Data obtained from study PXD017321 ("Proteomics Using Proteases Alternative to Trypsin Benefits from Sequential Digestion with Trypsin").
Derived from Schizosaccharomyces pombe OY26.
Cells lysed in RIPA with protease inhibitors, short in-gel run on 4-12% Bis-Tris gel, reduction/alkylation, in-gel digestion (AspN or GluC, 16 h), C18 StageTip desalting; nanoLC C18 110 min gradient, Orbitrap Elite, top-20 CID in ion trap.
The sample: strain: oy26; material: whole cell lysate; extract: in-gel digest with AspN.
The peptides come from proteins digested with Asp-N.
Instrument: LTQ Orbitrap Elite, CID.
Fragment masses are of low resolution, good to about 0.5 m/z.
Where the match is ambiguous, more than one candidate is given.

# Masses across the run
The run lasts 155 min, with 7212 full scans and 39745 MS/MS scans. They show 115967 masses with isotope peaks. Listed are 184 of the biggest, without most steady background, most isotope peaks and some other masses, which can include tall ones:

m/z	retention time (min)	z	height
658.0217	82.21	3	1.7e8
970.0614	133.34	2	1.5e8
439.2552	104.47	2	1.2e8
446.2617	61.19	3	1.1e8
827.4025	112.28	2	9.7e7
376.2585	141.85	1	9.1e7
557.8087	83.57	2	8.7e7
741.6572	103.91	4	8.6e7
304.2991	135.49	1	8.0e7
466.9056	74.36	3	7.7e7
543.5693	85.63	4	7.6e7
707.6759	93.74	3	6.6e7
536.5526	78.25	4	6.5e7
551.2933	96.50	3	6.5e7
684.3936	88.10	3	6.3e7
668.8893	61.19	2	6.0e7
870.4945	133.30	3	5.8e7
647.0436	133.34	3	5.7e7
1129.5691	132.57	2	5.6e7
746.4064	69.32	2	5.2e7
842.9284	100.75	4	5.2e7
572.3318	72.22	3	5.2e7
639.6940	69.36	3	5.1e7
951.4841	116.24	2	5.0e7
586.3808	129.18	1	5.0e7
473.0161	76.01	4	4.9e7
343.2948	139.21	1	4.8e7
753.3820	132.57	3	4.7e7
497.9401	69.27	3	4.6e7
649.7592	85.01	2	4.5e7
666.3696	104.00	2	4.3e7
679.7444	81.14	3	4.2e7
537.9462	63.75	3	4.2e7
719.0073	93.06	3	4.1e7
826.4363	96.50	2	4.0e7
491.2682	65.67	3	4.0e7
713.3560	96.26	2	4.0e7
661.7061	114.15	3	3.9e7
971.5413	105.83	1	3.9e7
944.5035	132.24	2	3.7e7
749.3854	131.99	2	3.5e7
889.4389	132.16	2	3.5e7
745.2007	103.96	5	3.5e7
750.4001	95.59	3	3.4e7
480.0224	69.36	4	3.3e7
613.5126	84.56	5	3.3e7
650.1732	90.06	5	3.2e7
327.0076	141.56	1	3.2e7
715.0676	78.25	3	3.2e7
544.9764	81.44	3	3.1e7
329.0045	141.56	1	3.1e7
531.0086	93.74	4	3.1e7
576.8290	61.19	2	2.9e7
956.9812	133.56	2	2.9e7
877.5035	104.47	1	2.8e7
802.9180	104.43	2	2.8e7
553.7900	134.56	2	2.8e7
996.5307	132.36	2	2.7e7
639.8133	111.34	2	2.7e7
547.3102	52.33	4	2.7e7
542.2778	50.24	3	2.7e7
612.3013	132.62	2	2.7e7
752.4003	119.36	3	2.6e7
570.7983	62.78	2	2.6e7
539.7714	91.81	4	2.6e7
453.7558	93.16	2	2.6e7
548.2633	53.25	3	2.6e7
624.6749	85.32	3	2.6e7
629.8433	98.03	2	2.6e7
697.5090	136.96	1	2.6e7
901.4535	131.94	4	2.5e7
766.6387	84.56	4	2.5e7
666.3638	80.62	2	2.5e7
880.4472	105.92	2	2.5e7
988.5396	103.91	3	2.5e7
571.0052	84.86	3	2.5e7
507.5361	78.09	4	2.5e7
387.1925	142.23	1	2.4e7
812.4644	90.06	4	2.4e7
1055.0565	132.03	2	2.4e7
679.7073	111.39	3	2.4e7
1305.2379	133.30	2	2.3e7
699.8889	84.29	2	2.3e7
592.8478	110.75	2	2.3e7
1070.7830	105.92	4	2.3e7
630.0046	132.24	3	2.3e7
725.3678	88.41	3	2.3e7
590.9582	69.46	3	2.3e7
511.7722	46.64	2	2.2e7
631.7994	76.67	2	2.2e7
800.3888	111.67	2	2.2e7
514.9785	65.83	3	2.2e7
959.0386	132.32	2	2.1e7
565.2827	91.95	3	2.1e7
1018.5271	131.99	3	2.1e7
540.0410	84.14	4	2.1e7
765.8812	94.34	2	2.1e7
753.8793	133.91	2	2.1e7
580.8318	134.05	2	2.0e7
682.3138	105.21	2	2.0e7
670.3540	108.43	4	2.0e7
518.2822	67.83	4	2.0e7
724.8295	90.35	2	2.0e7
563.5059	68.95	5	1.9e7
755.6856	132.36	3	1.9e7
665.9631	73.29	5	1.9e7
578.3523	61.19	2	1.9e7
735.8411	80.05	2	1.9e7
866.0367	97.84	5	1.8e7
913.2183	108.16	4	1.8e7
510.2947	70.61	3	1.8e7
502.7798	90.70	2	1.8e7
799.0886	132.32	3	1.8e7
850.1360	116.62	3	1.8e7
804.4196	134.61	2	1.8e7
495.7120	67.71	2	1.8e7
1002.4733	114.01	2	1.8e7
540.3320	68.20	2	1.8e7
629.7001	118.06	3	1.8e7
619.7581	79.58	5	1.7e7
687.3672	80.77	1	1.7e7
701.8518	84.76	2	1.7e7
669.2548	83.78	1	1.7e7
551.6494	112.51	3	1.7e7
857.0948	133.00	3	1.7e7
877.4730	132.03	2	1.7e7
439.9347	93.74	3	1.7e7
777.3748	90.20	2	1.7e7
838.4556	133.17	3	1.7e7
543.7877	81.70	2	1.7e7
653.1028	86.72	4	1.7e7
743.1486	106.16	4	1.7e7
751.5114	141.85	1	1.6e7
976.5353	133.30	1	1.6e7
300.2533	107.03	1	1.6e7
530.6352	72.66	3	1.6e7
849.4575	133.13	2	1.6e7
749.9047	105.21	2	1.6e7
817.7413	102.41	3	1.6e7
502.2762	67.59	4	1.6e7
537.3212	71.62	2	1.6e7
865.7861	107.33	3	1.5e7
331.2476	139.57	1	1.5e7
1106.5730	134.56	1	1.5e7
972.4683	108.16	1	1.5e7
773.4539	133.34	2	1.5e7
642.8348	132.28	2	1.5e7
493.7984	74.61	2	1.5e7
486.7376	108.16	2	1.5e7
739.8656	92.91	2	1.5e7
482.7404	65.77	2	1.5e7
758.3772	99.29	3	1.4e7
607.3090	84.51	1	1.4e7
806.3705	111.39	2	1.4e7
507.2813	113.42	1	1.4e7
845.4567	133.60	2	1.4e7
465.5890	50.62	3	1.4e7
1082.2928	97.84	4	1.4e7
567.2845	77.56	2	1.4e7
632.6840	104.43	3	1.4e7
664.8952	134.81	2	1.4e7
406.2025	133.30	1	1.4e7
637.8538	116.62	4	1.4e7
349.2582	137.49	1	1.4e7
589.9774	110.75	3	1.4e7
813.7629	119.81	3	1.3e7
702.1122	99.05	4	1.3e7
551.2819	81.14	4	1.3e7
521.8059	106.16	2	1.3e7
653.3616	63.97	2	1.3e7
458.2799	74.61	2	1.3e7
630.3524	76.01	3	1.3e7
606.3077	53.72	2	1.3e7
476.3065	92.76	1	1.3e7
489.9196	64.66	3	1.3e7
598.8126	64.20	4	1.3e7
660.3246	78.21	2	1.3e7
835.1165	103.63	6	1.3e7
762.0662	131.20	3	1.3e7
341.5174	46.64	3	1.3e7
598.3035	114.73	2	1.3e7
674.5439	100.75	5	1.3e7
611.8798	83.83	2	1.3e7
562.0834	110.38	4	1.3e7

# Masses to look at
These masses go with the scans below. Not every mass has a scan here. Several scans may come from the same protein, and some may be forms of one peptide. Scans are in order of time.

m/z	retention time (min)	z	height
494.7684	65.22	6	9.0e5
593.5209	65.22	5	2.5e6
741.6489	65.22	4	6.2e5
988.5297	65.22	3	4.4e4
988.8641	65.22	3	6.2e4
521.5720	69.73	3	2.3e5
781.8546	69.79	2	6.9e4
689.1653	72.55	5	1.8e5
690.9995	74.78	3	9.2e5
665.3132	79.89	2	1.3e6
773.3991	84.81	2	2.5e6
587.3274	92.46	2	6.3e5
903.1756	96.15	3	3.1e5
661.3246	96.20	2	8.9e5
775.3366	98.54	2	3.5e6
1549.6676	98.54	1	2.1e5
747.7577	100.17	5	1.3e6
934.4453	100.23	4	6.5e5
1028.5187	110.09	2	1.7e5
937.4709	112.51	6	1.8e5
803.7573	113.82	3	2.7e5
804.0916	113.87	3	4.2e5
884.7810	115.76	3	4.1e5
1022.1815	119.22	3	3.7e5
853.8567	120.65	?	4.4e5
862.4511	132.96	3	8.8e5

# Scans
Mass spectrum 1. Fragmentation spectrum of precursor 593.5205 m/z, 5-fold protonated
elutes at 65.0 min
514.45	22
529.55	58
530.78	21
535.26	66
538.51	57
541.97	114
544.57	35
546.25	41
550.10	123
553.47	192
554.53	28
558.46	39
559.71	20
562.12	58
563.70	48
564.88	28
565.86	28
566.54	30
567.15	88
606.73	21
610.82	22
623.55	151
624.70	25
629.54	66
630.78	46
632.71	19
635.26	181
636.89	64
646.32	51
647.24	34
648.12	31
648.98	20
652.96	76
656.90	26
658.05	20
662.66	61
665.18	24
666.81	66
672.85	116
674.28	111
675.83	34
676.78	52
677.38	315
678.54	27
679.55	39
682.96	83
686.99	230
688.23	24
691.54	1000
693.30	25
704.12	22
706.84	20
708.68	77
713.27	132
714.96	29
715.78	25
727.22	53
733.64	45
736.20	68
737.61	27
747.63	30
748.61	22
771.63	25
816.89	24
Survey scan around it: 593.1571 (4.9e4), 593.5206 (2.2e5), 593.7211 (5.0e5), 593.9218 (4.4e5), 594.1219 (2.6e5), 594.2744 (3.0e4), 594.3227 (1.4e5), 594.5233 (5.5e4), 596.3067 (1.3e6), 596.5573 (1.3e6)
Proposed sequence: DSGPAPKLYEKFHFTTSGVAQRAKKTV - 0.90
Source protein: Probable transketolase (SPBC2G5.05, Q9URM2)
Peak annotations: 623.55 [y12^2] | 635.26 [b7-18] | 674.28 [y13^2]

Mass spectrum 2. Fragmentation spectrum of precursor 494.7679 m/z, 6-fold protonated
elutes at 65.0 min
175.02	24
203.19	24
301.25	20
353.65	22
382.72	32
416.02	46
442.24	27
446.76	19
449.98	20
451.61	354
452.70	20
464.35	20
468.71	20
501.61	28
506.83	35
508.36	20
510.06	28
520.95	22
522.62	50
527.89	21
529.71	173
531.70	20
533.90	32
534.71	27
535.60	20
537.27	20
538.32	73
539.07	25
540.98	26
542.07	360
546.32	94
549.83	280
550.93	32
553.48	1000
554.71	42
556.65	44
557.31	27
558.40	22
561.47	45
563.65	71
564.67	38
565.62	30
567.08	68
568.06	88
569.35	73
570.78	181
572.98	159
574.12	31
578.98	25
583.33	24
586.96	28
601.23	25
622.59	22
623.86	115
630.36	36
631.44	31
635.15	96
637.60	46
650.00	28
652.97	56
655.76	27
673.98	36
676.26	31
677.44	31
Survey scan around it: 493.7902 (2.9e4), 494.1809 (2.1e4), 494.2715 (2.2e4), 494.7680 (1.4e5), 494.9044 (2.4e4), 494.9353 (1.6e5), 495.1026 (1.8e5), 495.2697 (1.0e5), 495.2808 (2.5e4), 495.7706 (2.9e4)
Proposed sequence: DSGPAPKLYEKFHFTTSGVAQRAKKTV - 0.90
Source protein: Probable transketolase (SPBC2G5.05, Q9URM2)
Peak annotations: 203.19 [b2] | 451.61 [y8^2] | 529.71 [b10^2 or y10^2] | 546.32 [y5] | 572.98 [y11^2] | 623.86 [y12^2] | 635.15 [b7-18]

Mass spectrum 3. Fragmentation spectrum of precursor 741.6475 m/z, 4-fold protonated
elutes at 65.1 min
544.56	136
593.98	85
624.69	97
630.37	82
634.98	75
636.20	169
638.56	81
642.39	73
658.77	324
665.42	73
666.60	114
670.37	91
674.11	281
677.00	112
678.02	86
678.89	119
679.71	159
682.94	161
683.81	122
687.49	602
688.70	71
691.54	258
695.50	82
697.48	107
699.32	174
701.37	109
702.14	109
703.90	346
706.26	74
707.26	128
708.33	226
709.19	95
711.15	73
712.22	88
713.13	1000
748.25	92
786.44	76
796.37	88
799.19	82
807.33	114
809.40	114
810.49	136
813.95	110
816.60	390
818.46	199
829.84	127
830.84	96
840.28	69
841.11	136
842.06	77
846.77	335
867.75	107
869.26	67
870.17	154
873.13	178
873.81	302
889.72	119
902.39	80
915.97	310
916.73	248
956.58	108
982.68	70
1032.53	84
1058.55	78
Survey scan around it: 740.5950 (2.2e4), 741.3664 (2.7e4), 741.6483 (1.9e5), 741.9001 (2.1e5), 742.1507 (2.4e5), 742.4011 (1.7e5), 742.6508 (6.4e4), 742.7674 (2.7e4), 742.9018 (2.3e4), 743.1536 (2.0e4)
Proposed sequence: DSGPAPKLYEKFHFTTSGVAQRAKKTV - 0.99
Source protein: Probable transketolase (SPBC2G5.05, Q9URM2)
Peak annotations: 674.11 [y13^2] | 809.40 [b14^2] | 889.72 [y16^2] | 915.97 [b25^3] | 1058.55 [b10]

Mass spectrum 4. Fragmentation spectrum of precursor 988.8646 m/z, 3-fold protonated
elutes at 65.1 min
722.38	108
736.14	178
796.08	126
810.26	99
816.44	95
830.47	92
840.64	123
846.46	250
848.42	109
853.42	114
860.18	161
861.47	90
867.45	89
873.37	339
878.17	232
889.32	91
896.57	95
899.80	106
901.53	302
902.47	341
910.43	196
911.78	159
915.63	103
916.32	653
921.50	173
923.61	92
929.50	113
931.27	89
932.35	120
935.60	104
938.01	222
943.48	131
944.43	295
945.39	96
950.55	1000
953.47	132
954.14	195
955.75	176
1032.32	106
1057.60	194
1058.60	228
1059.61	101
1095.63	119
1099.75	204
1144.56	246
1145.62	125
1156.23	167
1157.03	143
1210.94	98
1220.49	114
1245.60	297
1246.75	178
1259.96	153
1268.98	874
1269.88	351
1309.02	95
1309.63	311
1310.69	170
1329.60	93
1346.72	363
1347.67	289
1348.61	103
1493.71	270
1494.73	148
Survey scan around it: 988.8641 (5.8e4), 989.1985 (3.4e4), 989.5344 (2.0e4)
Proposed sequence: DSGPAPKLYEKFHFTTSGVAQRAKKTV as its M+1 isotope - 0.99
Source protein: Probable transketolase (SPBC2G5.05, Q9URM2)
Peak annotations: 736.14 [b13^2] | 830.47 [y7] | 860.18 [b15^2] | 873.37 [b24^3] | 901.53 [y8] | 902.47 [y24^3] | 910.43 [b16^2] | 929.50 [b9] | 950.55 [y26^3] | 953.47 [y17^2] | 1057.60 [y10] | 1058.60 [b10 or b20-18^2] | 1099.75 [y19^2] | 1144.56 [y11] | 1145.62 [y11+i] | 1156.23 [y20^2] | 1220.49 [y21^2] | 1245.60 [y12] | 1246.75 [y12+i] | 1268.98 [y22^2] | 1309.63 [b24^2] | 1346.72 [y13] | 1347.67 [y13+i] | 1493.71 [y14] | 1494.73 [y14+i]

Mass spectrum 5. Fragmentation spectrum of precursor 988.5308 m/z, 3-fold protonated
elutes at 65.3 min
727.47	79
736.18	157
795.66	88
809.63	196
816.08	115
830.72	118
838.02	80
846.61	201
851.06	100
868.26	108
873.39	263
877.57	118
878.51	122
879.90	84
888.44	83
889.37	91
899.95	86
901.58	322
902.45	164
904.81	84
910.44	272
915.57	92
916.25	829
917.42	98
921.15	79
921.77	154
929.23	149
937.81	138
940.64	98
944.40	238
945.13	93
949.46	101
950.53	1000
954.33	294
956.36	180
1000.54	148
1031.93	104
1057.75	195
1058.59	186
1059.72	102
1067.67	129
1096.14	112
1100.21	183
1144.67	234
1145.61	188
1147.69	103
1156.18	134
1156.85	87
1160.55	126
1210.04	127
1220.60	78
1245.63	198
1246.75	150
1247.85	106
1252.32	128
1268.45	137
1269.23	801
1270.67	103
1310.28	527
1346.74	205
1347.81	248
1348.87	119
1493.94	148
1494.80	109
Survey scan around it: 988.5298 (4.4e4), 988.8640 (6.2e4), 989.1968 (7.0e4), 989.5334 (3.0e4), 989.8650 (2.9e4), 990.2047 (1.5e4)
Proposed sequence: DSGPAPKLYEKFHFTTSGVAQRAKKTV - 0.99
Source protein: Probable transketolase (SPBC2G5.05, Q9URM2)
Peak annotations: 736.18 [b13^2] | 809.63 [b14^2] | 816.08 [y15^2] | 830.72 [b23^3 or y7] | 901.58 [y8] | 902.45 [y8+i] | 910.44 [b16^2] | 916.25 [b25^3] | 921.15 [y25^3] | 950.53 [y26^3] | 1000.54 [y9] | 1031.93 [b19^2] | 1057.75 [y10] | 1067.67 [b20^2] | 1144.67 [y11] | 1145.61 [y11+i] | 1156.18 [y20^2] | 1220.60 [y21^2] | 1245.63 [y12] | 1246.75 [y12+i] | 1346.74 [y13] | 1493.94 [y14] | 1494.80 [y14+i]

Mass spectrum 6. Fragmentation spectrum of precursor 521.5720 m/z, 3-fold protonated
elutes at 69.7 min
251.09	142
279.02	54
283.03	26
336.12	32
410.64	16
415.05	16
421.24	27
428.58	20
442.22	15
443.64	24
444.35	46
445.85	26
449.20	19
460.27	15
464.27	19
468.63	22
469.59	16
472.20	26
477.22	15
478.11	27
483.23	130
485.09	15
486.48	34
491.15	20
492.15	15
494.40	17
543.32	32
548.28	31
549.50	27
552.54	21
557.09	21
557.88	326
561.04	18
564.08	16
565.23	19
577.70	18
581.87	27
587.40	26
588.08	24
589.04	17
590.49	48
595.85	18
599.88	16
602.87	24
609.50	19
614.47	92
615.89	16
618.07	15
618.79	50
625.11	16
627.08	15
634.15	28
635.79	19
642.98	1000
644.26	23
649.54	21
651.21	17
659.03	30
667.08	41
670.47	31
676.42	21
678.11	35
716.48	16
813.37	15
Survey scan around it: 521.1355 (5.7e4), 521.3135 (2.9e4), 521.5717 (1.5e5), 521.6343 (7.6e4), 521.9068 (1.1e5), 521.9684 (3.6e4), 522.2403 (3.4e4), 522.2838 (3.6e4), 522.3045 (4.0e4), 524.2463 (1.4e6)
Proposed sequence: DYGIDLGRNVC[+57.0215]HGS - 0.99
Source protein: Nucleoside diphosphate kinase (ndk1, P49740)
Peak annotations: 251.09 [a2] | 279.02 [b2] | 336.12 [b3] | 445.85 [b8^2] | 483.23 [y13^3] | 557.88 [y10^2] | 614.47 [y11^2] | 642.98 [y12^2]

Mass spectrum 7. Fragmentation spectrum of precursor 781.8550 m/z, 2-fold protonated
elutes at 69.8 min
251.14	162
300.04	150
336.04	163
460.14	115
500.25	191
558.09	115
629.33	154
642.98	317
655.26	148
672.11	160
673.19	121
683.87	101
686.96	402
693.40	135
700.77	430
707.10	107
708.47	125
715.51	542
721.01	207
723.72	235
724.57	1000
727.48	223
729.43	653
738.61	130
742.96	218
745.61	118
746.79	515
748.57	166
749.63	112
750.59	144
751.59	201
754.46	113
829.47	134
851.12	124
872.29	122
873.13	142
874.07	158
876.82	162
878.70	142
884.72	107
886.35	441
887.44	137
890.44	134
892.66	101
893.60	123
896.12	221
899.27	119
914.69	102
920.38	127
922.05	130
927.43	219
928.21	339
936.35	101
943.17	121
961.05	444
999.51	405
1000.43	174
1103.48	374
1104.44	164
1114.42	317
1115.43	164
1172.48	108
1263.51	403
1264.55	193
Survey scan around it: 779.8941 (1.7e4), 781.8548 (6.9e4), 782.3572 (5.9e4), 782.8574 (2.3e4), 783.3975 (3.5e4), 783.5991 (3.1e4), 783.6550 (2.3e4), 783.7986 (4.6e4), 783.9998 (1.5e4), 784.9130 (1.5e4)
Proposed sequence: DYGIDLGRNVC[+57.0215]HGS - 0.99
Source protein: Nucleoside diphosphate kinase (ndk1, P49740)
Peak annotations: 251.14 [a2] | 300.04 [y3] | 336.04 [b3] | 460.14 [y4] | 500.25 [y9^2] | 642.98 [y12^2] | 673.19 [y6] | 700.77 [b12^2] | 724.57 [y13^2] | 729.43 [b13^2] | 829.47 [y7] | 872.29 [b8-18] | 886.35 [y8] | 887.44 [y8+i] | 890.44 [b8] | 999.51 [y9] | 1000.43 [y9+i] | 1103.48 [b10] | 1104.44 [b10+i] | 1114.42 [y10] | 1115.43 [y10+i] | 1263.51 [b11] | 1264.55 [b11+i]

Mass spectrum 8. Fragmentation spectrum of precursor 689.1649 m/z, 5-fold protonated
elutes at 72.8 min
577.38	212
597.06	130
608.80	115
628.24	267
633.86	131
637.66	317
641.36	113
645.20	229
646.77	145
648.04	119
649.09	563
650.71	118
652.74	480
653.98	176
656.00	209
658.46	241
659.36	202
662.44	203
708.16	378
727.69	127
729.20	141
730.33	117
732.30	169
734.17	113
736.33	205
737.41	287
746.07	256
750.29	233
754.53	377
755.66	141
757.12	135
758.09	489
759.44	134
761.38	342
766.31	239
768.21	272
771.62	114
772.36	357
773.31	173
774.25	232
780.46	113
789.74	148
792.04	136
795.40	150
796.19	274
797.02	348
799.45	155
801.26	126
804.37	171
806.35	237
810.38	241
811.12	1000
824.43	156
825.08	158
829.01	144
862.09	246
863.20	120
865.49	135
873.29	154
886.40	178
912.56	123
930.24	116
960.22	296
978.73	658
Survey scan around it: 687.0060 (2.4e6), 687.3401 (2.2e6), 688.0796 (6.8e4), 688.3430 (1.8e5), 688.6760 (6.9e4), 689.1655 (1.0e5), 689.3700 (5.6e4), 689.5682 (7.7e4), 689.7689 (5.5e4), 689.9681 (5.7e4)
Proposed sequence: DSGPAPKLYEKFHFTTSGVAQRAKKTVDAYK as its M+1 isotope - 0.90
Source protein: Probable transketolase (SPBC2G5.05, Q9URM2)
Peak annotations: 766.31 [b8] | 824.43 [y7] | 862.09 [y16^2]

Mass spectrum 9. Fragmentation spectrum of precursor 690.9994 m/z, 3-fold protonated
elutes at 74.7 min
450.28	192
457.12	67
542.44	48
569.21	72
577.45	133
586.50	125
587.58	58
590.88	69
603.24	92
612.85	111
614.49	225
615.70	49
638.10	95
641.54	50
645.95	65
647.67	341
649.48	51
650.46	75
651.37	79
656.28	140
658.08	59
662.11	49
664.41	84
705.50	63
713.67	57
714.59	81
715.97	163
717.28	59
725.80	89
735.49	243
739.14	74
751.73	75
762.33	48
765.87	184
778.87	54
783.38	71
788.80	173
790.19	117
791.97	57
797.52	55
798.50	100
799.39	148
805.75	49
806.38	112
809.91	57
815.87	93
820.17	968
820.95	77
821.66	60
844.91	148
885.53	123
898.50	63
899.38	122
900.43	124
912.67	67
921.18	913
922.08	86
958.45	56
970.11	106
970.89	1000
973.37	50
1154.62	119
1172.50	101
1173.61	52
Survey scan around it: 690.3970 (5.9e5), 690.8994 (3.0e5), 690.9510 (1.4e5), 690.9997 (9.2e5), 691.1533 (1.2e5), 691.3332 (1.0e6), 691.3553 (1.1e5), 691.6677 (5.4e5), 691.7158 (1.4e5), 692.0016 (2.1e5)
Proposed sequence: unidentified

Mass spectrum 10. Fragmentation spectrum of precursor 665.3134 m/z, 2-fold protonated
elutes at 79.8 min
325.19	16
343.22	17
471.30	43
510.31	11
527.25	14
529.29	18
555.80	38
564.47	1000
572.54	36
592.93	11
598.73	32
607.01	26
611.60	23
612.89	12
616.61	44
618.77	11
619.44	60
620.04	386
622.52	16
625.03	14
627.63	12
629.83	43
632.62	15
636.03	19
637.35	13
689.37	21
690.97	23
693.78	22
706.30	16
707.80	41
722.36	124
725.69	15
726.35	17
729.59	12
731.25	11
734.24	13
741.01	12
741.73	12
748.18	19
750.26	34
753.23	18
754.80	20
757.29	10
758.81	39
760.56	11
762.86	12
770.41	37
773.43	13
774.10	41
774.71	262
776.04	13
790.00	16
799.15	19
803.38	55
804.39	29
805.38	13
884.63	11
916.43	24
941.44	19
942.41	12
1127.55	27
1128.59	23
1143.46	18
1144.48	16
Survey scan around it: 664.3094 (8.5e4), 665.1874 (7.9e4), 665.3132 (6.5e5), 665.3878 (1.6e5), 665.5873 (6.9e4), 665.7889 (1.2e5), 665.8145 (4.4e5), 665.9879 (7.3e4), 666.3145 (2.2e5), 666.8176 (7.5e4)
Proposed sequence: AMPNINC[+57.0215]WRPA - 0.99
Source protein: Probable transketolase (SPBC2G5.05, Q9URM2)
Peak annotations: 564.47 [y9^2] | 629.83 [y10^2] | 689.37 [y5] | 803.38 [y6] | 804.39 [y6+i] | 916.43 [y7] | 1127.55 [y9] | 1128.59 [y9+i]

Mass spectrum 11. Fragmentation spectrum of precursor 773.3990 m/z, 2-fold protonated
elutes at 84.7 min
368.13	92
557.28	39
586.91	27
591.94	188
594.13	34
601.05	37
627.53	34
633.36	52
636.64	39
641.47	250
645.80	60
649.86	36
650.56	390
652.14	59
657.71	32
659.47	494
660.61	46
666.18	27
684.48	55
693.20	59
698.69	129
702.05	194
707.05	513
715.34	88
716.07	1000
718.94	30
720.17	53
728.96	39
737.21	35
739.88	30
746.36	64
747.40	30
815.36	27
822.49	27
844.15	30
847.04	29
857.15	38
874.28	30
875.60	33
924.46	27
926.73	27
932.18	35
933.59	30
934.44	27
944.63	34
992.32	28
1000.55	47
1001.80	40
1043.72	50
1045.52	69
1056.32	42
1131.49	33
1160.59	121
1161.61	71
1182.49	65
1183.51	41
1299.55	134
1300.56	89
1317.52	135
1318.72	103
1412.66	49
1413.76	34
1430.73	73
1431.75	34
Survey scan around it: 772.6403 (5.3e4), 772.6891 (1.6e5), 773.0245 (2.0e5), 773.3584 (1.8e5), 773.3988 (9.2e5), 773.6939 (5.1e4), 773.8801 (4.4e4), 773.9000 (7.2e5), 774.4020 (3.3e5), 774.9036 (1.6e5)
Proposed sequence: EQQPESYRLSVIP - 0.99
Source protein: Probable transketolase (SPBC2G5.05, Q9URM2)
Peak annotations: 368.13 [b3-18] | 594.13 [b5-18] | 650.56 [b11-18^2] | 659.47 [b11^2] | 684.48 [y6] | 707.05 [b12-18^2] | 716.07 [b12^2] | 1000.55 [b8-18] | 1045.52 [y9-18] | 1131.49 [b9] | 1160.59 [y10] | 1161.61 [y10+i] | 1299.55 [b11-18] | 1317.52 [b11] | 1318.72 [b11+i] | 1412.66 [b12-18] | 1430.73 [b12] | 1431.75 [b12+i]

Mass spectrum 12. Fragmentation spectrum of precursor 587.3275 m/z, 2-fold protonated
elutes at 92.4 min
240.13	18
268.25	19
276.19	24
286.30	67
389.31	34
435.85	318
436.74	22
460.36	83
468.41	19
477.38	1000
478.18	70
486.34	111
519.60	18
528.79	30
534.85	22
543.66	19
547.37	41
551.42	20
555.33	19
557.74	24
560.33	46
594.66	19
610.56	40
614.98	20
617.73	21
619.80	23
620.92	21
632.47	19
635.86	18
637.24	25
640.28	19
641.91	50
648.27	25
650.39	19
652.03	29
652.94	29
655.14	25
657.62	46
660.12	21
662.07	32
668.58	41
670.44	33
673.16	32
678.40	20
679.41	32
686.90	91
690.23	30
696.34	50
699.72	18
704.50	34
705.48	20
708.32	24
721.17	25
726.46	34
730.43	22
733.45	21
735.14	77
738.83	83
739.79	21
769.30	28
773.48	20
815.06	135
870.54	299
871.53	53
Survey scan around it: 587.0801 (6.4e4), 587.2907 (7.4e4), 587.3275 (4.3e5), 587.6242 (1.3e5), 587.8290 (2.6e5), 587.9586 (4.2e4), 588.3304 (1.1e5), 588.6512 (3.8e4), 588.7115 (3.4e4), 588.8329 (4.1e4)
Proposed sequence: DSTPSILALTR - 0.99
Source protein: Probable transketolase (SPBC2G5.05, Q9URM2)
Peak annotations: 286.30 [b3-18] | 389.31 [y3] | 435.85 [y8^2] | 460.36 [y4] | 477.38 [y9-18^2] | 486.34 [y9^2] | 668.58 [y6-18] | 696.34 [b7-18] | 773.48 [y7] | 870.54 [y8] | 871.53 [y8+i]

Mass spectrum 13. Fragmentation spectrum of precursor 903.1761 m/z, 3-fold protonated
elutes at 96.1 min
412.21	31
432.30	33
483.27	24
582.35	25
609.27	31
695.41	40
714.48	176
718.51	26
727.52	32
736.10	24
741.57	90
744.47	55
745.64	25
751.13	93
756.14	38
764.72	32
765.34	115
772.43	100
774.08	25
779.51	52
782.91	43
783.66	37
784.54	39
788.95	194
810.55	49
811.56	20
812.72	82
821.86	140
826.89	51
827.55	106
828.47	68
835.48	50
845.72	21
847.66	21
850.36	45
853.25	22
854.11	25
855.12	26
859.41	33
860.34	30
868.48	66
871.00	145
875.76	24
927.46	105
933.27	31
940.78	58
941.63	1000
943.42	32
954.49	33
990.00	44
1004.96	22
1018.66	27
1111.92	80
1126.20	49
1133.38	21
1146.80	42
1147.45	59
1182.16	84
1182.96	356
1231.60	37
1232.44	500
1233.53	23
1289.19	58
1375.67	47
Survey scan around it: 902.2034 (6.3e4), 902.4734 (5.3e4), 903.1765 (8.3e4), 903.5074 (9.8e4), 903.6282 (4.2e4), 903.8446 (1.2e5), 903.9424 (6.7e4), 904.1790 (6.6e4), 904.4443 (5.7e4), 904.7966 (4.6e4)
Proposed sequence: [+42.0106]-TTVKRTVRLITDQNVLPGGEAAVLN - 0.90
Source protein: Transcription initiation factor TFIID subunit 14 (tfg3, O94436)
Peak annotations: 741.57 [b20^3] | 821.86 [b23^3 or y23^3] | 827.55 [y9] | 1146.80 [b21^2] | 1182.16 [b22^2] | 1182.96 [y22^2] | 1232.44 [y23^2]

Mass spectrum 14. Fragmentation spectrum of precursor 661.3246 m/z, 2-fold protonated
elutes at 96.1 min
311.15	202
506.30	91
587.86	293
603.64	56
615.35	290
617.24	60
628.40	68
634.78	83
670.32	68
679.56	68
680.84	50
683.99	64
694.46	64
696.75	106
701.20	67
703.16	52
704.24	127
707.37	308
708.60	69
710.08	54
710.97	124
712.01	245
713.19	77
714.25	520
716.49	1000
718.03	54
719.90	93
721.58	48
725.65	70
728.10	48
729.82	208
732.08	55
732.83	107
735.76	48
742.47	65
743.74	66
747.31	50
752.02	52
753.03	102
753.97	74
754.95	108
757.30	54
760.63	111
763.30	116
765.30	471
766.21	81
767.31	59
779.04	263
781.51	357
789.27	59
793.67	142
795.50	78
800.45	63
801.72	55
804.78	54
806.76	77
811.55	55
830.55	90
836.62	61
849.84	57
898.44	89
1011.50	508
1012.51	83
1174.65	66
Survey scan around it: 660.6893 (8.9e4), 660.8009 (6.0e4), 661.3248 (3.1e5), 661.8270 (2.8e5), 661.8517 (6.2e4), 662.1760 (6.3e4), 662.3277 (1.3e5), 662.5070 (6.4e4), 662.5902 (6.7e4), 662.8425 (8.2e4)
Proposed sequence: DRTIEPWIYE - 0.99
Source protein: Nucleoside diphosphate kinase (ndk1, P49740)
Peak annotations: 311.15 [y2] | 506.30 [b8^2] | 587.86 [b9^2] | 615.35 [b5] | 694.46 [b6-18] | 707.37 [y5] | 898.44 [b7] | 1011.50 [b8] | 1012.51 [b8+i] | 1174.65 [b9]

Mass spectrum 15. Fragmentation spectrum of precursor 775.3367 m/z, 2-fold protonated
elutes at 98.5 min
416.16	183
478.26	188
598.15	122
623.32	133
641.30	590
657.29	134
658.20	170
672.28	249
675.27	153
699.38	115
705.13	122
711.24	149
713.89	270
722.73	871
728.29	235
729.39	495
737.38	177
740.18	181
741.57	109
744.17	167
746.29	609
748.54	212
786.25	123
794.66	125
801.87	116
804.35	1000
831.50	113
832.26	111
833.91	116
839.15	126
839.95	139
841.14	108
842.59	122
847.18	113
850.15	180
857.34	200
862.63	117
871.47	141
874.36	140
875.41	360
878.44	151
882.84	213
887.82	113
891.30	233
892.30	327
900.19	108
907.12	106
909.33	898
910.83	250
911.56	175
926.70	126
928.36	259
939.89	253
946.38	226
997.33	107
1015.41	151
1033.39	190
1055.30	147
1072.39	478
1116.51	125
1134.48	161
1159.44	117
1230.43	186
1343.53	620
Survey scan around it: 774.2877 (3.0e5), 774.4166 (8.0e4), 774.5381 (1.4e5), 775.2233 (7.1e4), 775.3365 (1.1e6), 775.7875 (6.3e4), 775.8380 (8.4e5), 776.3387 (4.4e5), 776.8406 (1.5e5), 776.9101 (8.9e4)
Proposed sequence: DGNETSAAYYSALTS - 0.99
Source protein: Probable transketolase (SPBC2G5.05, Q9URM2)
Peak annotations: 416.16 [b4] | 478.26 [y5] | 623.32 [y6-18] | 641.30 [y6] | 657.29 [b7-18] | 658.20 [b7-17] | 675.27 [b7] | 728.29 [b8-18] | 746.29 [b8] | 804.35 [y7] | 857.34 [y8-18] | 875.41 [y8] | 891.30 [b9-18] | 892.30 [b9-17] | 909.33 [b9] | 946.38 [y9] | 1015.41 [y10-18] | 1033.39 [y10] | 1072.39 [b10] | 1116.51 [y11-18] | 1134.48 [y11] | 1159.44 [b11] | 1230.43 [b12] | 1343.53 [b13]

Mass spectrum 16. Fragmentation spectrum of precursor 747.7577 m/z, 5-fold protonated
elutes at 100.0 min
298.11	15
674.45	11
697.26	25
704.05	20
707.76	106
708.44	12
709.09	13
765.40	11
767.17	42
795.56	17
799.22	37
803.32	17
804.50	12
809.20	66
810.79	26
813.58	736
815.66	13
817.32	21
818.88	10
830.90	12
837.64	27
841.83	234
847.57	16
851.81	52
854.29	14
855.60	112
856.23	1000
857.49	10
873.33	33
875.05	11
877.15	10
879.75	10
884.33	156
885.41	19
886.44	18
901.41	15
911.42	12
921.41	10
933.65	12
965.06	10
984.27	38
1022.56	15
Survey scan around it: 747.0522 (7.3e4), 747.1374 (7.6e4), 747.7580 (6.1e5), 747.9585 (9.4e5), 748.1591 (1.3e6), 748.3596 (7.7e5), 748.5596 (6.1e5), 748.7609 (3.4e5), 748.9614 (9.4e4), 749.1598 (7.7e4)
Proposed sequence: DSIGLGEDGPTHQPIETFAHFRAMPNINC[+57.0215]WRPA - 0.60
Source protein: Probable transketolase (SPBC2G5.05, Q9URM2), if the peptide is right
Peak annotations: 697.26 [y17^3]

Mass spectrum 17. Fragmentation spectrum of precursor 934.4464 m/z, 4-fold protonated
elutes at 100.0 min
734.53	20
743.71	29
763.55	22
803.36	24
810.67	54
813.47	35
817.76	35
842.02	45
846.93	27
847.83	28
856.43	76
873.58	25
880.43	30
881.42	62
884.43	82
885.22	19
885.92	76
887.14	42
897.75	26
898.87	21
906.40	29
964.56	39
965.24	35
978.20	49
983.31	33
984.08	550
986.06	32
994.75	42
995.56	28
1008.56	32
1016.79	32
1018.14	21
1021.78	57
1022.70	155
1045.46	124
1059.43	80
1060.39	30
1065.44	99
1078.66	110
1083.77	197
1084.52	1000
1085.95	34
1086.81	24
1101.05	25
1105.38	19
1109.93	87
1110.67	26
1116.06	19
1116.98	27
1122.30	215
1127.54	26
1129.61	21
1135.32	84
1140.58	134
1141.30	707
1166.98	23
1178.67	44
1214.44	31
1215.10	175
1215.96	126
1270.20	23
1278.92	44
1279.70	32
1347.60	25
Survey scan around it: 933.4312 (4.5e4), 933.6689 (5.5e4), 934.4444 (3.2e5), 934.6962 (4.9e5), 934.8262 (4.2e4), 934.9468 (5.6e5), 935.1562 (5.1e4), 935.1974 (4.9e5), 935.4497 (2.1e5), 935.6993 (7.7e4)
Proposed sequence: DSIGLGEDGPTHQPIETFAHFRAMPNINC[+57.0215]WRPA - 0.99
Source protein: Probable transketolase (SPBC2G5.05, Q9URM2)
Peak annotations: 803.36 [y6] | 1045.46 [y17^2] | 1109.93 [y18^2] | 1127.54 [y9] | 1140.58 [y30^3]

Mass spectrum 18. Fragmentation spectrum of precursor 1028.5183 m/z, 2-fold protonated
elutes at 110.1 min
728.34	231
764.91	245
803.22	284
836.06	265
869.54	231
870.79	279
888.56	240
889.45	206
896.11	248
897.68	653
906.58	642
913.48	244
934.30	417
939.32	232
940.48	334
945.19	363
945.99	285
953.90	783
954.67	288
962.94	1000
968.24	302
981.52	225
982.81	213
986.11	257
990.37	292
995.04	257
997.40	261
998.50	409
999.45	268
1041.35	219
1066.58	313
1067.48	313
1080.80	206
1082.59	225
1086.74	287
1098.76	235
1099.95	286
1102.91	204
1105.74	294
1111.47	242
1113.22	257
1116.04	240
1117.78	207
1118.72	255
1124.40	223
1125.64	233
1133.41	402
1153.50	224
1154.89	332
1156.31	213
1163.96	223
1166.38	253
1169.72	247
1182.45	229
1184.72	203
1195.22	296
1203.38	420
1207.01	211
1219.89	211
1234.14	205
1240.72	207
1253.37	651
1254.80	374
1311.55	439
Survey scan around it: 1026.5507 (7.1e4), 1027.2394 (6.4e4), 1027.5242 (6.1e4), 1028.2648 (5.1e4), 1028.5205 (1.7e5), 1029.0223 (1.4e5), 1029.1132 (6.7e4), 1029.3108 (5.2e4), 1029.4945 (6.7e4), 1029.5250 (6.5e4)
Proposed sequence: DNVGFLVGTSSTRYNEALI - 0.90
Source protein: Probable lysophospholipase 2 (plb2, Q9UTH5)
Peak annotations: 728.34 [b7-17] | 836.06 [y15^2] | 906.58 [b17^2] | 990.37 [b10] | 1066.58 [y9] | 1153.50 [y10] | 1254.80 [y11] | 1311.55 [y12]

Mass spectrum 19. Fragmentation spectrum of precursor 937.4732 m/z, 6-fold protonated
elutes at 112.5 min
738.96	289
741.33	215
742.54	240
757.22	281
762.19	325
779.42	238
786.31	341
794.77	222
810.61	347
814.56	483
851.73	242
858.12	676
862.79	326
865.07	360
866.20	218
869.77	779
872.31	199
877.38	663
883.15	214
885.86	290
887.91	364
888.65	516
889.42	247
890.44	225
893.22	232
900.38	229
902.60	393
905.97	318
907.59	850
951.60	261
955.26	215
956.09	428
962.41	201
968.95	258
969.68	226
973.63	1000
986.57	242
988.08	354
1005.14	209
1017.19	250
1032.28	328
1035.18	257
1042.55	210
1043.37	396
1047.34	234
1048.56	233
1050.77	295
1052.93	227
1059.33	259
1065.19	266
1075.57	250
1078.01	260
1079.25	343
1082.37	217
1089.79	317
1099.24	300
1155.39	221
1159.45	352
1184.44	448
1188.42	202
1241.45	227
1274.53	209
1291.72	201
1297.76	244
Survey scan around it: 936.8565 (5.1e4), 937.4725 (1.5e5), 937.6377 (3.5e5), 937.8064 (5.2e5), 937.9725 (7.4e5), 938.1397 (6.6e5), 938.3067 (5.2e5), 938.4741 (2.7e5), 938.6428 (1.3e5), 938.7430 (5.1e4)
Proposed sequence: unidentified

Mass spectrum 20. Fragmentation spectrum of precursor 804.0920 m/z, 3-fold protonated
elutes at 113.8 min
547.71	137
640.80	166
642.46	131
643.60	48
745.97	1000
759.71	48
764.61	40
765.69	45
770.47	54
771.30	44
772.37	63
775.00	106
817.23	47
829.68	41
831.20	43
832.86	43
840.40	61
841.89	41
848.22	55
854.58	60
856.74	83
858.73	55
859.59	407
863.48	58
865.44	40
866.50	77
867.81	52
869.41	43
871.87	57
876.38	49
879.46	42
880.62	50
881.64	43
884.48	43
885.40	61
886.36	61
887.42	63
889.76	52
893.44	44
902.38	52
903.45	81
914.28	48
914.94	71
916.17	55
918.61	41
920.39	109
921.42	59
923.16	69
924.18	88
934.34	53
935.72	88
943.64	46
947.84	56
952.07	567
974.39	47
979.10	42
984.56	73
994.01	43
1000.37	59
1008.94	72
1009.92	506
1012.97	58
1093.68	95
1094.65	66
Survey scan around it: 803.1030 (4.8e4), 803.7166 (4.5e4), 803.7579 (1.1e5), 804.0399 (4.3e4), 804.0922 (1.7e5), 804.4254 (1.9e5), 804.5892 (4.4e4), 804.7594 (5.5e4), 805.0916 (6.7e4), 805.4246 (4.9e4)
Proposed sequence: DGGYDGQNIPIWPLLQ[+0.9840]PERKL - 0.75; else DGGYDGQNIPIWPLLQPERKL as its M+1 isotope - 0.15
Source protein: Probable lysophospholipase 2 (plb2, Q9UTH5)
Peak annotations for the first candidate: 547.71 [y9^2] | 640.80 [y10^2] | 642.46 [y5] | 643.60 [y5+i] | 745.97 [y12^2] | 859.59 [y14^2] | 884.48 [y7] | 903.45 [b9-17] | 920.39 [b9] | 921.42 [b9+i] | 952.07 [y16^2] | 1009.92 [y17^2]

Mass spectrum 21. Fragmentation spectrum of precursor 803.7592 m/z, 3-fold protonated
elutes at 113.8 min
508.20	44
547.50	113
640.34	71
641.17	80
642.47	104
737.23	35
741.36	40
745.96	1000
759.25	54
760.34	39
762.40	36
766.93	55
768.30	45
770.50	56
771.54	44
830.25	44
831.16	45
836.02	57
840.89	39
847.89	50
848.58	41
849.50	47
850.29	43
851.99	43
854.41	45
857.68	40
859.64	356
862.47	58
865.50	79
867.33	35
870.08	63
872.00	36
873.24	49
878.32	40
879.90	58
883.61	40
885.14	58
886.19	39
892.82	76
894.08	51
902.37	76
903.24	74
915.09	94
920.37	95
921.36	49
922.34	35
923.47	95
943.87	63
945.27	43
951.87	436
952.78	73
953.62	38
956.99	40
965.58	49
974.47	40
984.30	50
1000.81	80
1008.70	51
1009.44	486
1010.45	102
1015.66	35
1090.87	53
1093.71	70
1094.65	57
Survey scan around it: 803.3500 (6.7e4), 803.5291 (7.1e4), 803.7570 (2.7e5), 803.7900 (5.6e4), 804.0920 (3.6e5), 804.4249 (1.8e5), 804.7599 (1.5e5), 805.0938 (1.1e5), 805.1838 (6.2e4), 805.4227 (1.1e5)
Proposed sequence: DGGYDGQNIPIWPLLQPERKL - 0.98
Source protein: Probable lysophospholipase 2 (plb2, Q9UTH5)
Peak annotations: 508.20 [b5] | 547.50 [y9^2] | 642.47 [y5] | 770.50 [y6] | 883.61 [y7] | 920.37 [b9] | 921.36 [b9+i] | 923.47 [y15^2] | 951.87 [y16^2] | 1009.44 [y17^2] | 1093.71 [y9] | 1094.65 [y9+i]

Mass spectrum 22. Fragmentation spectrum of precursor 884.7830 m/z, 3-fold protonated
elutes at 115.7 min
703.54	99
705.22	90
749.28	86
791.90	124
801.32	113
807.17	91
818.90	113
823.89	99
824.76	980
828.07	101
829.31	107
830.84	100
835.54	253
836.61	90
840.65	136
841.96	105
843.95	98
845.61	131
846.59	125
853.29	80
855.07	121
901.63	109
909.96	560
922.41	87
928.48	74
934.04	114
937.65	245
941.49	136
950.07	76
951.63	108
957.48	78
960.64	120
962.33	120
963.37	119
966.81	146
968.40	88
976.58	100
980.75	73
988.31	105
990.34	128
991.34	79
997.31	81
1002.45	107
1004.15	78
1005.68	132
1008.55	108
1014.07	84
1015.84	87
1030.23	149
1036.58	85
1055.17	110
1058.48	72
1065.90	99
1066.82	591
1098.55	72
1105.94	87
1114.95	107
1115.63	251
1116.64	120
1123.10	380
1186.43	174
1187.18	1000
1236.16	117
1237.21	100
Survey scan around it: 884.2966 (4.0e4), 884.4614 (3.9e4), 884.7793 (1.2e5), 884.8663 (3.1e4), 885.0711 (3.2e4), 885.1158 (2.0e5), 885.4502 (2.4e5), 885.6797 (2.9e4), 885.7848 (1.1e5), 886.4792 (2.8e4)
Proposed sequence: DSIESANREIKLWFQPSEIQVY - 0.90
Source protein: Nucleoside diphosphate kinase (ndk1, P49740)
Peak annotations: 824.76 [b21^3] | 835.54 [y7] | 836.61 [y7+i] | 845.61 [b14^2] | 909.96 [b15^2] | 1002.45 [b9] | 1098.55 [b10-17] | 1115.63 [b10] | 1116.64 [b10+i] | 1236.16 [b21^2]

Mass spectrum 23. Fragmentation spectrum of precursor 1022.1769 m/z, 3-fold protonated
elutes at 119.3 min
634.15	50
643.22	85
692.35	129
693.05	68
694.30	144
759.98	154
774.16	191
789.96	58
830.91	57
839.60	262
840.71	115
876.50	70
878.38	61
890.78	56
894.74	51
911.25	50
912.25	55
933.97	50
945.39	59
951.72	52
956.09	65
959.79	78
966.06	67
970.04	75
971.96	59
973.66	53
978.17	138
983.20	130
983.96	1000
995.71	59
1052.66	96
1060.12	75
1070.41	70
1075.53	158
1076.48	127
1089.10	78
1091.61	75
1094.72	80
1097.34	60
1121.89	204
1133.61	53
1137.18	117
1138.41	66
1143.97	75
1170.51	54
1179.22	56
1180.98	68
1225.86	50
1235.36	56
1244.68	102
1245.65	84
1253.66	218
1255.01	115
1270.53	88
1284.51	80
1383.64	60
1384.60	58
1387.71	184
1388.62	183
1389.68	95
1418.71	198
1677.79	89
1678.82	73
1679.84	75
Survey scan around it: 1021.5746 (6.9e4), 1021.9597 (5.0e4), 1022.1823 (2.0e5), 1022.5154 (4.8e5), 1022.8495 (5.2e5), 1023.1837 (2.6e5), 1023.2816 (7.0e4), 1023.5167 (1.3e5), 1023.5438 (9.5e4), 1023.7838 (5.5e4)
Proposed sequence: DVPVDHNTPPLVVYMPNTPWTMKSNLV - 0.90
Source protein: Probable lysophospholipase 2 (plb2, Q9UTH5)
Peak annotations: 643.22 [b12^2] | 692.35 [b13^2] | 694.30 [y12^2] | 759.98 [y13^2] | 774.16 [b14^2] | 839.60 [b15^2] | 878.38 [b8] | 983.20 [b26^3] | 983.96 [y26^3] | 995.71 [b18^2] | 1075.53 [y9] | 1076.48 [y9+i] | 1137.18 [b20^2] | 1270.53 [y22^2] | 1284.51 [b12] | 1383.64 [b13] | 1384.60 [b13+i] | 1387.71 [y12] | 1388.62 [y12+i] | 1677.79 [b15] | 1678.82 [b15+i]

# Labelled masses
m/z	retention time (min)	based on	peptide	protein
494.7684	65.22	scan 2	DSGPAPKLYEKFHFTTSGVAQRAKKTV	SPBC2G5.05
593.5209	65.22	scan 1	DSGPAPKLYEKFHFTTSGVAQRAKKTV	SPBC2G5.05
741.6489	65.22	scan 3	DSGPAPKLYEKFHFTTSGVAQRAKKTV	SPBC2G5.05
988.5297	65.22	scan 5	DSGPAPKLYEKFHFTTSGVAQRAKKTV	SPBC2G5.05
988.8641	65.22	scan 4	DSGPAPKLYEKFHFTTSGVAQRAKKTV as its M+1 isotope	SPBC2G5.05
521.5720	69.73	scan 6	DYGIDLGRNVC[+57.0215]HGS	ndk1
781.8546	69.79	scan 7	DYGIDLGRNVC[+57.0215]HGS	ndk1
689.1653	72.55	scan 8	DSGPAPKLYEKFHFTTSGVAQRAKKTVDAYK as its M+1 isotope	SPBC2G5.05
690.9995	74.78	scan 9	not assigned	-
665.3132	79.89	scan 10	AMPNINC[+57.0215]WRPA	SPBC2G5.05
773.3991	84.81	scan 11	EQQPESYRLSVIP	SPBC2G5.05
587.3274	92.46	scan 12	DSTPSILALTR	SPBC2G5.05
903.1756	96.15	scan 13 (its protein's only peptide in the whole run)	[+42.0106]-TTVKRTVRLITDQNVLPGGEAAVLN	tfg3 (rests on one peptide)
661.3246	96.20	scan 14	DRTIEPWIYE	ndk1
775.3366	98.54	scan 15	DGNETSAAYYSALTS	SPBC2G5.05
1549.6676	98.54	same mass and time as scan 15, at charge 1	DGNETSAAYYSALTS	SPBC2G5.05
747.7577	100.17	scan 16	DSIGLGEDGPTHQPIETFAHFRAMPNINC[+57.0215]WRPA (uncertain)	SPBC2G5.05, if the peptide is right
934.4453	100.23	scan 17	DSIGLGEDGPTHQPIETFAHFRAMPNINC[+57.0215]WRPA	SPBC2G5.05
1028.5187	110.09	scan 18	DNVGFLVGTSSTRYNEALI	plb2
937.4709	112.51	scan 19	not assigned	-
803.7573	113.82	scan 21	DGGYDGQNIPIWPLLQPERKL	plb2
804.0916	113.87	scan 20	DGGYDGQNIPIWPLLQ[+0.9840]PERKL (uncertain)	plb2
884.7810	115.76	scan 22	DSIESANREIKLWFQPSEIQVY	ndk1
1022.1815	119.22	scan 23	DVPVDHNTPPLVVYMPNTPWTMKSNLV	plb2
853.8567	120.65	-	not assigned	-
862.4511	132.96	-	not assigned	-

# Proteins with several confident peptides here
- Scans 1, 2, 3, 4, 5, 8, 10, 11, 12, 15 and 17: 7 peptides of Probable transketolase (SPBC2G5.05, Q9URM2). These scans cover residues 473-531, 599-611 and 642-672 of its 685 residues. Scan 16 may belong here too.
- Scans 6, 7, 14 and 22: 3 peptides of Nucleoside diphosphate kinase (ndk1, P49740). These scans cover residues 106-151 of its 151 residues.
- Scans 18, 20, 21 and 23: 3 peptides of Probable lysophospholipase 2 (plb2, Q9UTH5). These scans cover residues 332-350, 411-431 and 506-532 of its 644 residues.